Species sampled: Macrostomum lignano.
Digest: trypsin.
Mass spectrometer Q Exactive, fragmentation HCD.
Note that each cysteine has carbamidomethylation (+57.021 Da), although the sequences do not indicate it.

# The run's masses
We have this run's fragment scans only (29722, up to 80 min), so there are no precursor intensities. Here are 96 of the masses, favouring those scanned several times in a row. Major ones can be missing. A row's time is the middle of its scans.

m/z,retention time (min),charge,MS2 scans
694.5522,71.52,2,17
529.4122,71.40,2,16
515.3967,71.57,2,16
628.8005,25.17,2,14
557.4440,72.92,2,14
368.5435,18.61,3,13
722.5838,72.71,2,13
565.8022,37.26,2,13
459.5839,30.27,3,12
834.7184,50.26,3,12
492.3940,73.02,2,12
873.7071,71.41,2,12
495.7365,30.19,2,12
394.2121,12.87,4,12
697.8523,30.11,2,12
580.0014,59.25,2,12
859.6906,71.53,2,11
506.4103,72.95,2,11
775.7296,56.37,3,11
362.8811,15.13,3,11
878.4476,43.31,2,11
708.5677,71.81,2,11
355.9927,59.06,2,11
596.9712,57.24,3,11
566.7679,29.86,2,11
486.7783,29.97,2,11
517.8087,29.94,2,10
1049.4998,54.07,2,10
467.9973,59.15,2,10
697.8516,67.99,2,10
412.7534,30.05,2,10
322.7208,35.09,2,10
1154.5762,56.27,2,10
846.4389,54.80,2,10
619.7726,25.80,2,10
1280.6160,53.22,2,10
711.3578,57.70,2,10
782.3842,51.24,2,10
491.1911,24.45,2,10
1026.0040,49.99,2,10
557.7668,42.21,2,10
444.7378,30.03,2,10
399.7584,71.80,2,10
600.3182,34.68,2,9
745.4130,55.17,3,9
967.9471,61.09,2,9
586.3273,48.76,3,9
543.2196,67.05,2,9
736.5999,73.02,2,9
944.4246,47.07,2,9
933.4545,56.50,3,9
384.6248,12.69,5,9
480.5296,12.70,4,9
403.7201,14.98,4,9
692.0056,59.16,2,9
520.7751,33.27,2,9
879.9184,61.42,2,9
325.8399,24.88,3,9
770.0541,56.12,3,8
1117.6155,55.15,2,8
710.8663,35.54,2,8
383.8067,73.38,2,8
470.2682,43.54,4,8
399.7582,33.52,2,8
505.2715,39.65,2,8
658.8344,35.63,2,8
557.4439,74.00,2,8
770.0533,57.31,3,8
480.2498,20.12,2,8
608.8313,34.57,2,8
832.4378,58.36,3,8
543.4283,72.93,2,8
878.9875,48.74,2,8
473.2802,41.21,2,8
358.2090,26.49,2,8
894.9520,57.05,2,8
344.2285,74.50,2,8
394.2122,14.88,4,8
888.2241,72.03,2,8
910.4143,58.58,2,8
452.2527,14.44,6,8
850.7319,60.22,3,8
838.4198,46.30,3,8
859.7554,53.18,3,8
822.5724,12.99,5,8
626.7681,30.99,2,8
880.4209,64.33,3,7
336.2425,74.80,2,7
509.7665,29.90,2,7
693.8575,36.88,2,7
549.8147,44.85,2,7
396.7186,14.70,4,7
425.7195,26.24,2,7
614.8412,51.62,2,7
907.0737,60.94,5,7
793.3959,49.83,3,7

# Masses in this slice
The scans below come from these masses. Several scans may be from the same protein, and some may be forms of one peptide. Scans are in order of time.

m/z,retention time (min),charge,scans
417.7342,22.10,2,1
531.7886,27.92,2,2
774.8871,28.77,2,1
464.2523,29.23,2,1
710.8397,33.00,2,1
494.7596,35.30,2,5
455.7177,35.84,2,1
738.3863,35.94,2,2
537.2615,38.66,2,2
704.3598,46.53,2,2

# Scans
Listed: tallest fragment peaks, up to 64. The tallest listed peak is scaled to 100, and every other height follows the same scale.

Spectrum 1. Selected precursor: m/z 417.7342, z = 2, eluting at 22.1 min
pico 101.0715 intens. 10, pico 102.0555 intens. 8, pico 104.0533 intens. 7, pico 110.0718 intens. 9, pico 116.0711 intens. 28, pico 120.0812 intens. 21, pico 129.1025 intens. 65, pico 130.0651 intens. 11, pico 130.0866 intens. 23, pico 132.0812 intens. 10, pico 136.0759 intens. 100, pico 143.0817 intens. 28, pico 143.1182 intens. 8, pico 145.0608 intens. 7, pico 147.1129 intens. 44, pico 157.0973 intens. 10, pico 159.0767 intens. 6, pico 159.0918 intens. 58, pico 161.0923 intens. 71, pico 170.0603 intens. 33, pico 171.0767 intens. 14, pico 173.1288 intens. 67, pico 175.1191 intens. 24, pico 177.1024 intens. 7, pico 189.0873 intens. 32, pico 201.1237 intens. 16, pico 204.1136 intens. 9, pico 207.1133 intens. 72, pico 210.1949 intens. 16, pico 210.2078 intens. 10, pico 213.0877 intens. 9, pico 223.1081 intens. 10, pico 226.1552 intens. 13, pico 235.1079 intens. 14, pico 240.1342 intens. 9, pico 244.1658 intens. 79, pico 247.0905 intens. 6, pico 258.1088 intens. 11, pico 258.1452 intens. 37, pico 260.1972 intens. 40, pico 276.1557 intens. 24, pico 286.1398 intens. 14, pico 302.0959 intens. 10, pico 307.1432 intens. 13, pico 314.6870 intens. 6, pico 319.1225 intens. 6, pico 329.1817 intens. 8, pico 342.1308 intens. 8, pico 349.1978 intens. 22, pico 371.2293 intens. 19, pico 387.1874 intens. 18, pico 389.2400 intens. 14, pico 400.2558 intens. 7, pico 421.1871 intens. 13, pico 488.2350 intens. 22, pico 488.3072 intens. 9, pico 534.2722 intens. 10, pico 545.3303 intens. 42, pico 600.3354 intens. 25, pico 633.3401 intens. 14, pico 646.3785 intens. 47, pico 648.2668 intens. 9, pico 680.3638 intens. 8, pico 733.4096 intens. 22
Matched peaks: y1 +K 147.1129; y2 +L 260.1972; y3 +E 389.2400; y4 +V 488.3072; y5 +G 545.3303; y6 +T 646.3785; y7 +S 733.4096; b2 +TS 189.0873; y1-18 129.1025; y1-17 130.0866; y3-18 371.2293; y6-18^2 314.6870; b2-18 171.0767; a2 161.0923; TGV-18 internal 240.1342; TGV internal 258.1452; GVE internal 286.1398; TGVE internal 387.1874; imm(E) 102.0555
ID: TSTGVELK
Probability correct: 99%
Source protein: Uncharacterized protein (BOX15_Mlig009193g1, A0A267G065)

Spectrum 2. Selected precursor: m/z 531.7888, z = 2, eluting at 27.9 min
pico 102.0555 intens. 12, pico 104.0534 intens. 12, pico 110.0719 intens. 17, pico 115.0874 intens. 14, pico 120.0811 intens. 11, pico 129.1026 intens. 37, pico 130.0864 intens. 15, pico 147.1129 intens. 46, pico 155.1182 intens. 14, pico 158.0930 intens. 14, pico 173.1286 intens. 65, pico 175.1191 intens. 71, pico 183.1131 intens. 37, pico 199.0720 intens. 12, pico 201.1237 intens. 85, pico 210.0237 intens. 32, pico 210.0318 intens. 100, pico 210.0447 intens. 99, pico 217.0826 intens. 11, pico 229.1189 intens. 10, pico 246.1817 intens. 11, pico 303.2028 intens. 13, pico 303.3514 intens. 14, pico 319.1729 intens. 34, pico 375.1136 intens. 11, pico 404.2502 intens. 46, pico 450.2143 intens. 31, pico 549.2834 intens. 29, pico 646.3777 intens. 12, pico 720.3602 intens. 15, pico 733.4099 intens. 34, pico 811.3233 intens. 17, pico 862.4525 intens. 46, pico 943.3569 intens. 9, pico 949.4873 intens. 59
Matched peaks: y1 +K 147.1129; y2 +V 246.1817; y3 +G 303.2028; y4 +T 404.2502; y6 +LE 646.3777; y7 +S 733.4099; y8 +E 862.4525; y9 +S 949.4873; b2 +LS 201.1237; y1-18 129.1026; y1-17 130.0864; b2-18 183.1131; a2 173.1286; SE-18 internal 199.0720; SE internal 217.0826; imm(E) 102.0555
ID: LSESLETGVK
Probability correct: 99%
Source protein: Uncharacterized protein (BOX15_Mlig009193g1, A0A267G065)

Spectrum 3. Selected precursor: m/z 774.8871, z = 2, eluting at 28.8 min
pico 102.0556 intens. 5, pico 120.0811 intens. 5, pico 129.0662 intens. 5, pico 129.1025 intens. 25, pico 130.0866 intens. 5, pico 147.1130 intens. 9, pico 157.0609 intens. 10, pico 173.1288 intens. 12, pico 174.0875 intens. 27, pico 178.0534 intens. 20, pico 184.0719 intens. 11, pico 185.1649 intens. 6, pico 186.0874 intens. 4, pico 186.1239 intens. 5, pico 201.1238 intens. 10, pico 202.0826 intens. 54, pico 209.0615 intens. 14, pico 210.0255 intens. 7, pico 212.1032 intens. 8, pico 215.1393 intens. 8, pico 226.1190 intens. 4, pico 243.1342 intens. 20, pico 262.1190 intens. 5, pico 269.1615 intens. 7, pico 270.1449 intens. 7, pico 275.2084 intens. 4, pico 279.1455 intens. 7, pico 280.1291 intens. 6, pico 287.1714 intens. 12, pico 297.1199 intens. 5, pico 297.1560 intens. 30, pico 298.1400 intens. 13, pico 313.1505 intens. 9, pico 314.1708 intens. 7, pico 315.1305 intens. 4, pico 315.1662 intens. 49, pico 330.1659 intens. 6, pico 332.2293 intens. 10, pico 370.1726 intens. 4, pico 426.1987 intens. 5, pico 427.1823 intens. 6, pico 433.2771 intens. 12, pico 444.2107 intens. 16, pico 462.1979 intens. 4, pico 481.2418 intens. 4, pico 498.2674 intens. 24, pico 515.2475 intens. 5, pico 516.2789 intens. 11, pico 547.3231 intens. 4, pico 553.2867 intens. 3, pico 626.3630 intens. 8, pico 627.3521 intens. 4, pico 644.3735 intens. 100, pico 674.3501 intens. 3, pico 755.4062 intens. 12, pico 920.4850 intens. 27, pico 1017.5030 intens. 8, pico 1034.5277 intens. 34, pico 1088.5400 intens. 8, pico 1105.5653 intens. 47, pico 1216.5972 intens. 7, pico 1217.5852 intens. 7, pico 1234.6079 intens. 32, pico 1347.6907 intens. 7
Matched peaks: y1 +K 147.1130; y2 +K 275.2084; y3 +G 332.2293; y4 +T 433.2771; y5 +N 547.3231; y6 +P 644.3735; y8 +FE 920.4850; y9 +N 1034.5277; y10 +A 1105.5653; y10^2 553.2867; y11 +E 1234.6079; y12 +L 1347.6907; y12^2 674.3501; b2 +NS 202.0826; b3 +L 315.1662; b4 +E 444.2107; b5 +A 515.2475; y1-18 129.1025; y1-17 130.0866; y6-18 626.3630; y6-17 627.3521; y7-18 755.4062; y9-17 1017.5030; y10-17 1088.5400; y11-18 1216.5972; y11-17 1217.5852; b2-18 184.0719; b3-18 297.1560; b3-17 298.1400; b4-18 426.1987; b4-17 427.1823; a2 174.0875; a3 287.1714; SL-28 internal 173.1288; AN internal 186.0874; GK internal 186.1239; SL internal 201.1238; PN internal 212.1032; LE-28 internal 215.1393; LE internal 243.1342; NF internal 262.1190; EAN-18 internal 297.1199; PNT internal 313.1505; LEA internal 314.1708; EAN internal 315.1305; SLE internal 330.1659; PNTG internal 370.1726; EANF internal 462.1979; PNTGK internal 498.2674; imm(E) 102.0556; imm(F) 120.0811
ID: NSLEANFEPNTGKK
Probability correct: 99%
Source protein: Uncharacterized protein (BOX15_Mlig009193g1, A0A267G065)

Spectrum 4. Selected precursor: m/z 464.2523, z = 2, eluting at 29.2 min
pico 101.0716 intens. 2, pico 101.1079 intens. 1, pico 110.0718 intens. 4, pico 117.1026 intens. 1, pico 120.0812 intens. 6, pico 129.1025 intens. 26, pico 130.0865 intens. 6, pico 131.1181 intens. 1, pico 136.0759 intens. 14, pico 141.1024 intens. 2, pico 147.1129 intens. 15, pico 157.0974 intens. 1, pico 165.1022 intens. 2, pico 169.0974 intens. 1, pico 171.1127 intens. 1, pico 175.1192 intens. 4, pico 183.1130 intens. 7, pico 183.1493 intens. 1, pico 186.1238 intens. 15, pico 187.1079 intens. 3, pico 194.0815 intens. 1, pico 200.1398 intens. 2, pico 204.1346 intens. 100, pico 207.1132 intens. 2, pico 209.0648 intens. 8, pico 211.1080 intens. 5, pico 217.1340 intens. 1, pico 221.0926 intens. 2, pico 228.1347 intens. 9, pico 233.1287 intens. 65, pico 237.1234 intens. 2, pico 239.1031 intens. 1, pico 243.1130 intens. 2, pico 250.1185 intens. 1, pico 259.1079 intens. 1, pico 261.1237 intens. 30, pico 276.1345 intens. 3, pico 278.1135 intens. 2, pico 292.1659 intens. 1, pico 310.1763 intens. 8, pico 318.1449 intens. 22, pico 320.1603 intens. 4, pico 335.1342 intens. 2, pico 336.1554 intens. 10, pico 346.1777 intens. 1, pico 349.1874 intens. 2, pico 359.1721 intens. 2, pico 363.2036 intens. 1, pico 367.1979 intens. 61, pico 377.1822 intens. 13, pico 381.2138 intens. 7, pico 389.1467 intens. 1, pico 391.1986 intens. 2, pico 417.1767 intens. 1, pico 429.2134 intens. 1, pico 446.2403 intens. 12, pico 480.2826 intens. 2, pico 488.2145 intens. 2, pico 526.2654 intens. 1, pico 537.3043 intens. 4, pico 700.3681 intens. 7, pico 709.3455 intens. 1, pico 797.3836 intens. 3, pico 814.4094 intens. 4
Matched peaks: y1 +K 147.1129; y2 +Y 310.1763; y3 +A 381.2138; y4 +V 480.2826; y5 +G 537.3043; y6 +Y 700.3681; y7 +N 814.4094; b2 +LN 228.1347; b3 +Y 391.1986; y1-18 129.1025; y1-17 130.0865; y2-18 292.1659; y7-17 797.3836; b2-17 211.1080; a2 200.1398; a3 363.2036; imm(K) 101.1079; imm(Y) 136.0759
ID: LNYGVAYK
Probability correct: 99%
Source protein: Uncharacterized protein (BOX15_Mlig009193g1, A0A267G065)

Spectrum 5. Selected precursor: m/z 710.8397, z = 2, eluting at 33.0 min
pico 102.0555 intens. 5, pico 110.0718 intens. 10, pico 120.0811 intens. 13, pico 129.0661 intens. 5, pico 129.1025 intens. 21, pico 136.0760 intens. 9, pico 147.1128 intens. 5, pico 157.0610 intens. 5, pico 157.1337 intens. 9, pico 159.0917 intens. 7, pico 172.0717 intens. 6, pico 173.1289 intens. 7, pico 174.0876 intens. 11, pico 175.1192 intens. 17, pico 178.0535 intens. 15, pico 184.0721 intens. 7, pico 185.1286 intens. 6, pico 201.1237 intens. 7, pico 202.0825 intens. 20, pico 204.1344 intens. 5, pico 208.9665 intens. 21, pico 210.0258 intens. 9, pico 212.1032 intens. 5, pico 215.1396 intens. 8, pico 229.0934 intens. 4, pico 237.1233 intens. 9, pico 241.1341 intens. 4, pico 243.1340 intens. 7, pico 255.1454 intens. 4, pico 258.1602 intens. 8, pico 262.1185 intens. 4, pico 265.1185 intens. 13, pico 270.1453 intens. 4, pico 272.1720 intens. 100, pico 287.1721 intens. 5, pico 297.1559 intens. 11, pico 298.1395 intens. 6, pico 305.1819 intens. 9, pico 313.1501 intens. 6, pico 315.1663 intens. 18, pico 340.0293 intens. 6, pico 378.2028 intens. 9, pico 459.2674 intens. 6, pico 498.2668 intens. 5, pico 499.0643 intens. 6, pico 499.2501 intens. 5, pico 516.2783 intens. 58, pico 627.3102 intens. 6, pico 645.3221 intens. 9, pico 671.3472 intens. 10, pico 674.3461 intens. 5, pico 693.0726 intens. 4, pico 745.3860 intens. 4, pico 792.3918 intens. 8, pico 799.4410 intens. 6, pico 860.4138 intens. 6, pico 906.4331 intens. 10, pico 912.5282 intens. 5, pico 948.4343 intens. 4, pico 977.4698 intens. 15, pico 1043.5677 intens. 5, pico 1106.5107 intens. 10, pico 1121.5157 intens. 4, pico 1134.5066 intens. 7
Compared with scan 3, the neutral mass is about 128.09 Da lighter. Shared peaks include scan 3's b2, b3 and y1. Moved by the same mass: that scan's y3 to 204.1344 (y2 here), y4 to 305.1819 (y3 here), y6 to 516.2783 (y5 here), y8 to 792.3918 (y7 here), y9 to 906.4331 (y8 here).
Matched peaks: y1 +K 147.1128; y2 +G 204.1344; y3 +T 305.1819; y5 +PN 516.2783; y6 +E 645.3221; y7 +F 792.3918; y8 +N 906.4331; y9 +A 977.4698; y10 +E 1106.5107; b2 +NS 202.0825; b3 +L 315.1663; y1-18 129.1025; y5-18 498.2668; y5-17 499.2501; y6-18 627.3102; b2-18 184.0721; b3-18 297.1559; b3-17 298.1395; a2 174.0876; a3 287.1721; PNT internal 313.1501; imm(E) 102.0555; imm(F) 120.0811
ID: NSLEANFEPNTGK
Probability correct: 99%
Source protein: Uncharacterized protein (BOX15_Mlig009193g1, A0A267G065)

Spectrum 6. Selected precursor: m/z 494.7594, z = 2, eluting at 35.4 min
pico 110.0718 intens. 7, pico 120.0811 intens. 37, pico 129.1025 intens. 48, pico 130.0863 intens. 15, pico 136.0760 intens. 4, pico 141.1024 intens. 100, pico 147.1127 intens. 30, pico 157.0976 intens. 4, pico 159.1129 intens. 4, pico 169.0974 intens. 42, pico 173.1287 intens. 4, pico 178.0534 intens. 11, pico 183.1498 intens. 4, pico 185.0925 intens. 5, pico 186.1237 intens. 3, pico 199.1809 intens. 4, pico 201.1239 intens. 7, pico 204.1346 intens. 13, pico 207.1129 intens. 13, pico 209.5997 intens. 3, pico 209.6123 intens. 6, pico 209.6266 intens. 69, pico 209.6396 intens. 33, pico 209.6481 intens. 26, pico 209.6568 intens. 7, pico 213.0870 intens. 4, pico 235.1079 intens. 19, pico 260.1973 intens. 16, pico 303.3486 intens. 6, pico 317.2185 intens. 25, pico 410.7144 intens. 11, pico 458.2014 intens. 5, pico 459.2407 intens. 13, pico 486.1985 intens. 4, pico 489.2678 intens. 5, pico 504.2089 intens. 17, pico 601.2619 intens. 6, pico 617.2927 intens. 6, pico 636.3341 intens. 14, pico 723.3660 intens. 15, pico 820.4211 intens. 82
Matched peaks: y1 +K 147.1127; y2 +G 204.1346; y3 +L 317.2185; y5 +GD 489.2678; y6 +F 636.3341; y7 +S 723.3660; y8 +P 820.4211; y8^2 410.7144; y9^2 +P 459.2407; b2 +AP 169.0974; y1-18 129.1025; y1-17 130.0863; y2-18 186.1237; a2 141.1024; PS-28 internal 157.0976; PS internal 185.0925; SF-28 internal 207.1129; SF internal 235.1079; PSFGD internal 504.2089; PPSFGD internal 601.2619; PSFGDL internal 617.2927; imm(F) 120.0811
ID: APPSFGDLGK
Probability correct: 99%
Source protein: Uncharacterized protein (BOX15_Mlig009193g1, A0A267G065)

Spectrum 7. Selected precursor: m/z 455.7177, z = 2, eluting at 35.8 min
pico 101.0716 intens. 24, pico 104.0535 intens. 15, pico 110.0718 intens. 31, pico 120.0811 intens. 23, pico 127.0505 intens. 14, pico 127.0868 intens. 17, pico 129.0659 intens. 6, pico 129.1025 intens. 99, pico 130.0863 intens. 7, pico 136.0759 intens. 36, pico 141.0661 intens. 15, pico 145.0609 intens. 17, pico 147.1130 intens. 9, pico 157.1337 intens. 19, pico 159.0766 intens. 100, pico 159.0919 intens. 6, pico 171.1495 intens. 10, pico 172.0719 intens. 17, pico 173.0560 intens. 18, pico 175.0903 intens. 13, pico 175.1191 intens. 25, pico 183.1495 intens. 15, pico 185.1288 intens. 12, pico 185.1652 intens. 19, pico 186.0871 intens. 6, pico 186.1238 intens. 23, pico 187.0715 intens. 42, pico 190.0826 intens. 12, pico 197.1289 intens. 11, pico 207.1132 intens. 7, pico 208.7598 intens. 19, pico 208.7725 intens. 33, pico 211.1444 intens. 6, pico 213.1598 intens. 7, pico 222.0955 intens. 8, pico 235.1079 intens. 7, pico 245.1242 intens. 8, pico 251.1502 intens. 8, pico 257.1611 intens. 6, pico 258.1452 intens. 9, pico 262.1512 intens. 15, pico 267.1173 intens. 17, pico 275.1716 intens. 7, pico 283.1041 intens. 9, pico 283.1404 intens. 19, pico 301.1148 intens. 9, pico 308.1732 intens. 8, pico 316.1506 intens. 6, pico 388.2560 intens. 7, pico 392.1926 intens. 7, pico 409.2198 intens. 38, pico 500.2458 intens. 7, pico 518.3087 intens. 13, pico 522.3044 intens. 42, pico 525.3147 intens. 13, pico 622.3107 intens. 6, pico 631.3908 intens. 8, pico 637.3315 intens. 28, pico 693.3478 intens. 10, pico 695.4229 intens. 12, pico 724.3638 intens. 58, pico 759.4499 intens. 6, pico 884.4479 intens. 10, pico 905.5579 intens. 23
Matched peaks: y1 +R 175.1191; y2 +S 262.1512; y3 +F 409.2198; y4 +L 522.3044; y5 +D 637.3315; y6 +S 724.3638; b2 +DA 187.0715; y2-17 245.1242; y3-17 392.1926; a2 159.0766; SDL internal 316.1506; imm(F) 120.0811
ID: DASDLFSR
Probability correct: 99%
Source protein: Uncharacterized protein (BOX15_Mlig009193g1, A0A267G065)

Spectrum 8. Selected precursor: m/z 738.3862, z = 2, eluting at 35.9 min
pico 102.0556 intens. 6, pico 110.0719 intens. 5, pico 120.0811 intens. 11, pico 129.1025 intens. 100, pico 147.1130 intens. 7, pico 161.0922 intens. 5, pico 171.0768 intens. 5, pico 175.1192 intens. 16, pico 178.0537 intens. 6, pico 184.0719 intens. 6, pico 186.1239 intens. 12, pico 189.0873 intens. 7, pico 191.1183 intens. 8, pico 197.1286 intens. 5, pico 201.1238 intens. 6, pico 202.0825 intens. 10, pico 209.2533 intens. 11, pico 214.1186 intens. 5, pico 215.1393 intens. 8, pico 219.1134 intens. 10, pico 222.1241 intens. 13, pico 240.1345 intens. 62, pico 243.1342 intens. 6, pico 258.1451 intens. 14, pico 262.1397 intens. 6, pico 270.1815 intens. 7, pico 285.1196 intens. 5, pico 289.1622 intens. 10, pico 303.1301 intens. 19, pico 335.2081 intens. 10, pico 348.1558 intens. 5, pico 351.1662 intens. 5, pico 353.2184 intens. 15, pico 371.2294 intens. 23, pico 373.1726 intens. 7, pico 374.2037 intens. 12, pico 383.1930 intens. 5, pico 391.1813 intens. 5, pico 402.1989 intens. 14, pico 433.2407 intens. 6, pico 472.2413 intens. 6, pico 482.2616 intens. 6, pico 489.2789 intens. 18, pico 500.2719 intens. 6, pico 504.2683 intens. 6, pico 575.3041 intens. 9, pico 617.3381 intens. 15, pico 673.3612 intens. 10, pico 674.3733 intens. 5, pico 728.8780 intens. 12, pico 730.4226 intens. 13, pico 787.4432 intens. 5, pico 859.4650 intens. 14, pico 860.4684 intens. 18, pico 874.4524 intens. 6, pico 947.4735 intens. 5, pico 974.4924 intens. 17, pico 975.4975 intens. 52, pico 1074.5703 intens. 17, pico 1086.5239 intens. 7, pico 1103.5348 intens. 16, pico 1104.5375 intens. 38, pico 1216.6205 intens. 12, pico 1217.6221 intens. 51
Matched peaks: y1 +K 147.1130; y2 +D 262.1397; y3 +E 391.1813; y4 +I 504.2683; y5 +A 575.3041; y6 +V 674.3733; y8 +AE 874.4524; y9 +T 975.4975; y10 +V 1074.5703; b2 +TS 189.0873; b3 +N 303.1301; b4 +V 402.1989; y1-18 129.1025; y3-18 373.1726; b2-18 171.0768; b3-18 285.1196; a2 161.0922; a4 374.2037; VVTA internal 371.2294; imm(E) 102.0556
ID: TSNVVTAEVAIEDK
Probability correct: 99%
Source protein: Uncharacterized protein (BOX15_Mlig009193g1, A0A267G065)

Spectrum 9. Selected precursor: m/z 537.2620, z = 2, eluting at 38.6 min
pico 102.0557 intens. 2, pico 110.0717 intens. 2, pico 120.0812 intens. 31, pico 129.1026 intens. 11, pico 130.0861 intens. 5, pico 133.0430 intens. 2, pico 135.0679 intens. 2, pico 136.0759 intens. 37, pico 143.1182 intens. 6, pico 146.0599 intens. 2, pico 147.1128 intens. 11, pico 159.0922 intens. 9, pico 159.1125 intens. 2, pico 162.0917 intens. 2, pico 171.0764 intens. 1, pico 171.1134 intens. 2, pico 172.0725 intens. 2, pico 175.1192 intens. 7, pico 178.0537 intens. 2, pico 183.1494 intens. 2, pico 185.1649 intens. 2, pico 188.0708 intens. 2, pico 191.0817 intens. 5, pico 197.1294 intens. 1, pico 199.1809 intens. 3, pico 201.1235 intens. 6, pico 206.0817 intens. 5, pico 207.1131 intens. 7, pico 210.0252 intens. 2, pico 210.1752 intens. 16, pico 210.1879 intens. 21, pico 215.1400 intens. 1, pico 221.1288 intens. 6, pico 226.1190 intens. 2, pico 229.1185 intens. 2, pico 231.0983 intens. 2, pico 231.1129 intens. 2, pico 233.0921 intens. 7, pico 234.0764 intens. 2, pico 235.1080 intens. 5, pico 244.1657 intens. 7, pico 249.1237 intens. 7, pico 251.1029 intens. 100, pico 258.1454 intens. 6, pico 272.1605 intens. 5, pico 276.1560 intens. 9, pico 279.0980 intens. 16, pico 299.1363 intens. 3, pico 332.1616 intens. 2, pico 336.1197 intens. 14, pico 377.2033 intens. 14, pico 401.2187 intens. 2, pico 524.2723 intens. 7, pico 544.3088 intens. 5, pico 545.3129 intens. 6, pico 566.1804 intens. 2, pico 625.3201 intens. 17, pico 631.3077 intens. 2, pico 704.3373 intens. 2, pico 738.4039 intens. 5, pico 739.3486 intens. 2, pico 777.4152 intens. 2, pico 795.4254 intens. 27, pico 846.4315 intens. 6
Matched peaks: y1 +K 147.1128; y2 +E 276.1560; y3 +T 377.2033; y4 +F 524.2723; y5 +T 625.3201; y6 +I 738.4039; y7 +G 795.4254; b2 +DY 279.0980; b3 +G 336.1197; y1-18 129.1026; y1-17 130.0861; y2-18 258.1454; y7-18 777.4152; a2 251.1029; GI-28 internal 143.1182; GI internal 171.1134; IT-18 internal 197.1294; IT internal 215.1400; TF-28 internal 221.1288; TE internal 231.0983; TF-18 internal 231.1129; TF internal 249.1237; GIT internal 272.1605; imm(E) 102.0557; imm(F) 120.0812; imm(Y) 136.0759
ID: DYGITFTEK
Probability correct: 99%
Source protein: Uncharacterized protein (BOX15_Mlig009193g1, A0A267G065)

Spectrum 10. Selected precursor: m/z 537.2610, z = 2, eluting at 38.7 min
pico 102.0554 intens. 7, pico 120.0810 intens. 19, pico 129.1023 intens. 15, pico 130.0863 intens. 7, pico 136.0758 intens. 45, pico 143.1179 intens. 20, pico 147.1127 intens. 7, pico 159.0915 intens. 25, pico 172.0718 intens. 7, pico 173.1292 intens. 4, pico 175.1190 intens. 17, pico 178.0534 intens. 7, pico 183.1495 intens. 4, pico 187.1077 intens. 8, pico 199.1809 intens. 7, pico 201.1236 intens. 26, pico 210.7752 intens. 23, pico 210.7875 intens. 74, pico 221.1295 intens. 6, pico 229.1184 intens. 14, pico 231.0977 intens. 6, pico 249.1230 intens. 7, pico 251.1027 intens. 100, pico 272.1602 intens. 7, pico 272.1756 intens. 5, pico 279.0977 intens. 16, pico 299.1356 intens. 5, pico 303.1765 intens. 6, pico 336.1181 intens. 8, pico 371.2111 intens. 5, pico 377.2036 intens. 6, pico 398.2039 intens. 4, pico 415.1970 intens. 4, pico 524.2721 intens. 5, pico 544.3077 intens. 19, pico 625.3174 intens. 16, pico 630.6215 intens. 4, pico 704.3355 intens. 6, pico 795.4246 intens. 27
The same precursor as scan 9 and at about the same time. The peaks in common include that scan's b2, b3, y1, y3, y4, y5 and y7.
Matched peaks: y1 +K 147.1127; y3 +TE 377.2036; y4 +F 524.2721; y5 +T 625.3174; y7 +GI 795.4246; b2 +DY 279.0977; b3 +G 336.1181; y1-18 129.1023; y1-17 130.0863; a2 251.1027; TF-28 internal 221.1295; TE internal 231.0977; TF internal 249.1230; GIT internal 272.1602; imm(E) 102.0554; imm(F) 120.0810; imm(Y) 136.0758
ID: DYGITFTEK
Probability correct: 99%
Source protein: Uncharacterized protein (BOX15_Mlig009193g1, A0A267G065)

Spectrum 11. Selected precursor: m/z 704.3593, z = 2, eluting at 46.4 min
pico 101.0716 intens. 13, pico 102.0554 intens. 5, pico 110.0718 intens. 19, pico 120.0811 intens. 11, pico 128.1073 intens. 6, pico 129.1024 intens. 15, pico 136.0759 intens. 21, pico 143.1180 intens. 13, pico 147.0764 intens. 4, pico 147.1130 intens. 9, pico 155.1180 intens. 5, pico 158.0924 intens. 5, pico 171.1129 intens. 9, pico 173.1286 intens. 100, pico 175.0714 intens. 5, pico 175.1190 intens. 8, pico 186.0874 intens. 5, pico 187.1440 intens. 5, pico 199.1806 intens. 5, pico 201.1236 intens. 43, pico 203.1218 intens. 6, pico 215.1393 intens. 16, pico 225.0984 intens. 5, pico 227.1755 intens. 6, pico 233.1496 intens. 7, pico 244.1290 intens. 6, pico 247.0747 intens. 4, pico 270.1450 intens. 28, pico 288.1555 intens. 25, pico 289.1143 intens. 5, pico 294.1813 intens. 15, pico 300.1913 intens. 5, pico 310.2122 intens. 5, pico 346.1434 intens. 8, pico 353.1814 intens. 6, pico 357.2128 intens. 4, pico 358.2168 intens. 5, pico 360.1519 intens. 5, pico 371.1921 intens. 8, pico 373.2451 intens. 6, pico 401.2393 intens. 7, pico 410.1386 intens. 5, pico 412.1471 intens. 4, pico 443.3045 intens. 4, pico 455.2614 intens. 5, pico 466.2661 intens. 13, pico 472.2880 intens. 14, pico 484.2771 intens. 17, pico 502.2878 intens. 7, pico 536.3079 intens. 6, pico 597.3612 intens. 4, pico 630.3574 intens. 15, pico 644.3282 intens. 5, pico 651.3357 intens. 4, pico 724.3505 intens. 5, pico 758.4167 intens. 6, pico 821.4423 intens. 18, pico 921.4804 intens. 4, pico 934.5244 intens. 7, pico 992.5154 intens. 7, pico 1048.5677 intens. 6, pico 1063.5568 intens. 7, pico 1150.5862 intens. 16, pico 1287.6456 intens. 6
Matched peaks: y1 +K 147.1130; y2 +F 294.1813; y4 +LE 536.3079; y5 +D 651.3357; y7 +GL 821.4423; y8 +L 934.5244; y9 +N 1048.5677; b2 +SS 175.0714; b3 +N 289.1143; b4 +A 360.1519; y1-18 129.1024; a2 147.0764; imm(E) 102.0554; imm(F) 120.0811
ID: SSNANLGLDLEFK
Probability correct: 90%
Source protein: Uncharacterized protein (BOX15_Mlig009193g1, A0A267G065)

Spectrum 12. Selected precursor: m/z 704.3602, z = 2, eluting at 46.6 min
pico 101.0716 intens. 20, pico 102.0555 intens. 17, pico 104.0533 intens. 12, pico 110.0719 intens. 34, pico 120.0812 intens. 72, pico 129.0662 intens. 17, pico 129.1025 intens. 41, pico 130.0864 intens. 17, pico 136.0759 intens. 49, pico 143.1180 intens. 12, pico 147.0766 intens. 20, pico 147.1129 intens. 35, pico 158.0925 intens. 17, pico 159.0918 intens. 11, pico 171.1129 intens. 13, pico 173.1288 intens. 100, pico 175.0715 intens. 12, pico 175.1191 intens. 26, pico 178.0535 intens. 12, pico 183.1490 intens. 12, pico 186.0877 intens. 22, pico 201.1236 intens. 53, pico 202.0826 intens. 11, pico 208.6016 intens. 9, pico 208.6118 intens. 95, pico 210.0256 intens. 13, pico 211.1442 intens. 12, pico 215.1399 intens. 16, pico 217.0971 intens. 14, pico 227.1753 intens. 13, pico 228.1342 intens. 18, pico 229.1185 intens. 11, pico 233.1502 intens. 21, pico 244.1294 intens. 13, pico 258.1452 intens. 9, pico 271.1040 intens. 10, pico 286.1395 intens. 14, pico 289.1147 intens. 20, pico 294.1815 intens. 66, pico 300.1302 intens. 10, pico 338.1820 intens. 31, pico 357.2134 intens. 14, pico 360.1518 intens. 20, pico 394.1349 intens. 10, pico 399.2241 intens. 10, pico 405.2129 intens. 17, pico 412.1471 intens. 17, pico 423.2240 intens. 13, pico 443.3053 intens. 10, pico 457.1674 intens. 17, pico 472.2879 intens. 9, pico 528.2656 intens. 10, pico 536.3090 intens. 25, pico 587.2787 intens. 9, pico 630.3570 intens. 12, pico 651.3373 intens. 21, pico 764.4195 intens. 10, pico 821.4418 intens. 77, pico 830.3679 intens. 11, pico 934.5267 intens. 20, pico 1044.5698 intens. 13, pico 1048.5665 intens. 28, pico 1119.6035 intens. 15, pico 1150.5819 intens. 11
Same precursor as scan 11 and at about the same time. Shared peaks include that scan's b4, y1, y2, y4, y5, y7, y8 and y9.
Matched peaks: y1 +K 147.1129; y2 +F 294.1815; y3 +E 423.2240; y4 +L 536.3090; y5 +D 651.3373; y6 +L 764.4195; y7 +G 821.4418; y8 +L 934.5267; y9 +N 1048.5665; y10 +A 1119.6035; b2 +SS 175.0715; b3 +N 289.1147; b4 +A 360.1518; b6 +NL 587.2787; y1-18 129.1025; y1-17 130.0864; y3-18 405.2129; b3-18 271.1040; b5-17 457.1674; a2 147.0766; GLD internal 286.1395; NAN internal 300.1302; LGLD internal 399.2241; imm(E) 102.0555; imm(F) 120.0812
ID: SSNANLGLDLEFK
Probability correct: 99%
Source protein: Uncharacterized protein (BOX15_Mlig009193g1, A0A267G065)

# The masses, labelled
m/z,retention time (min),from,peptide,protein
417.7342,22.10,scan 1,TSTGVELK,Uncharacterized protein (A0A267G065)
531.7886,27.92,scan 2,LSESLETGVK,Uncharacterized protein (A0A267G065)
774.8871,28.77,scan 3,NSLEANFEPNTGKK,Uncharacterized protein (A0A267G065)
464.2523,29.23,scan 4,LNYGVAYK,Uncharacterized protein (A0A267G065)
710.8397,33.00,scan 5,NSLEANFEPNTGK,Uncharacterized protein (A0A267G065)
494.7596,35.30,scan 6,APPSFGDLGK,Uncharacterized protein (A0A267G065)
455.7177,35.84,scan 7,DASDLFSR,Uncharacterized protein (A0A267G065)
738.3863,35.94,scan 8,TSNVVTAEVAIEDK,Uncharacterized protein (A0A267G065)
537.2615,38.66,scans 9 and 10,DYGITFTEK,Uncharacterized protein (A0A267G065)
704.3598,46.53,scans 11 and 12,SSNANLGLDLEFK,Uncharacterized protein (A0A267G065)

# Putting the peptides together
- Scans 1, 2, 3, 4, 5, 6, 7, 8, 9, 10, 11 and 12: 10 peptides of Uncharacterized protein (BOX15_Mlig009193g1, A0A267G065). These scans cover residues 2-19, 34-41, 65-73, 76-89, 96-109, 119-131, 166-173 and 197-206 of its 282 residues.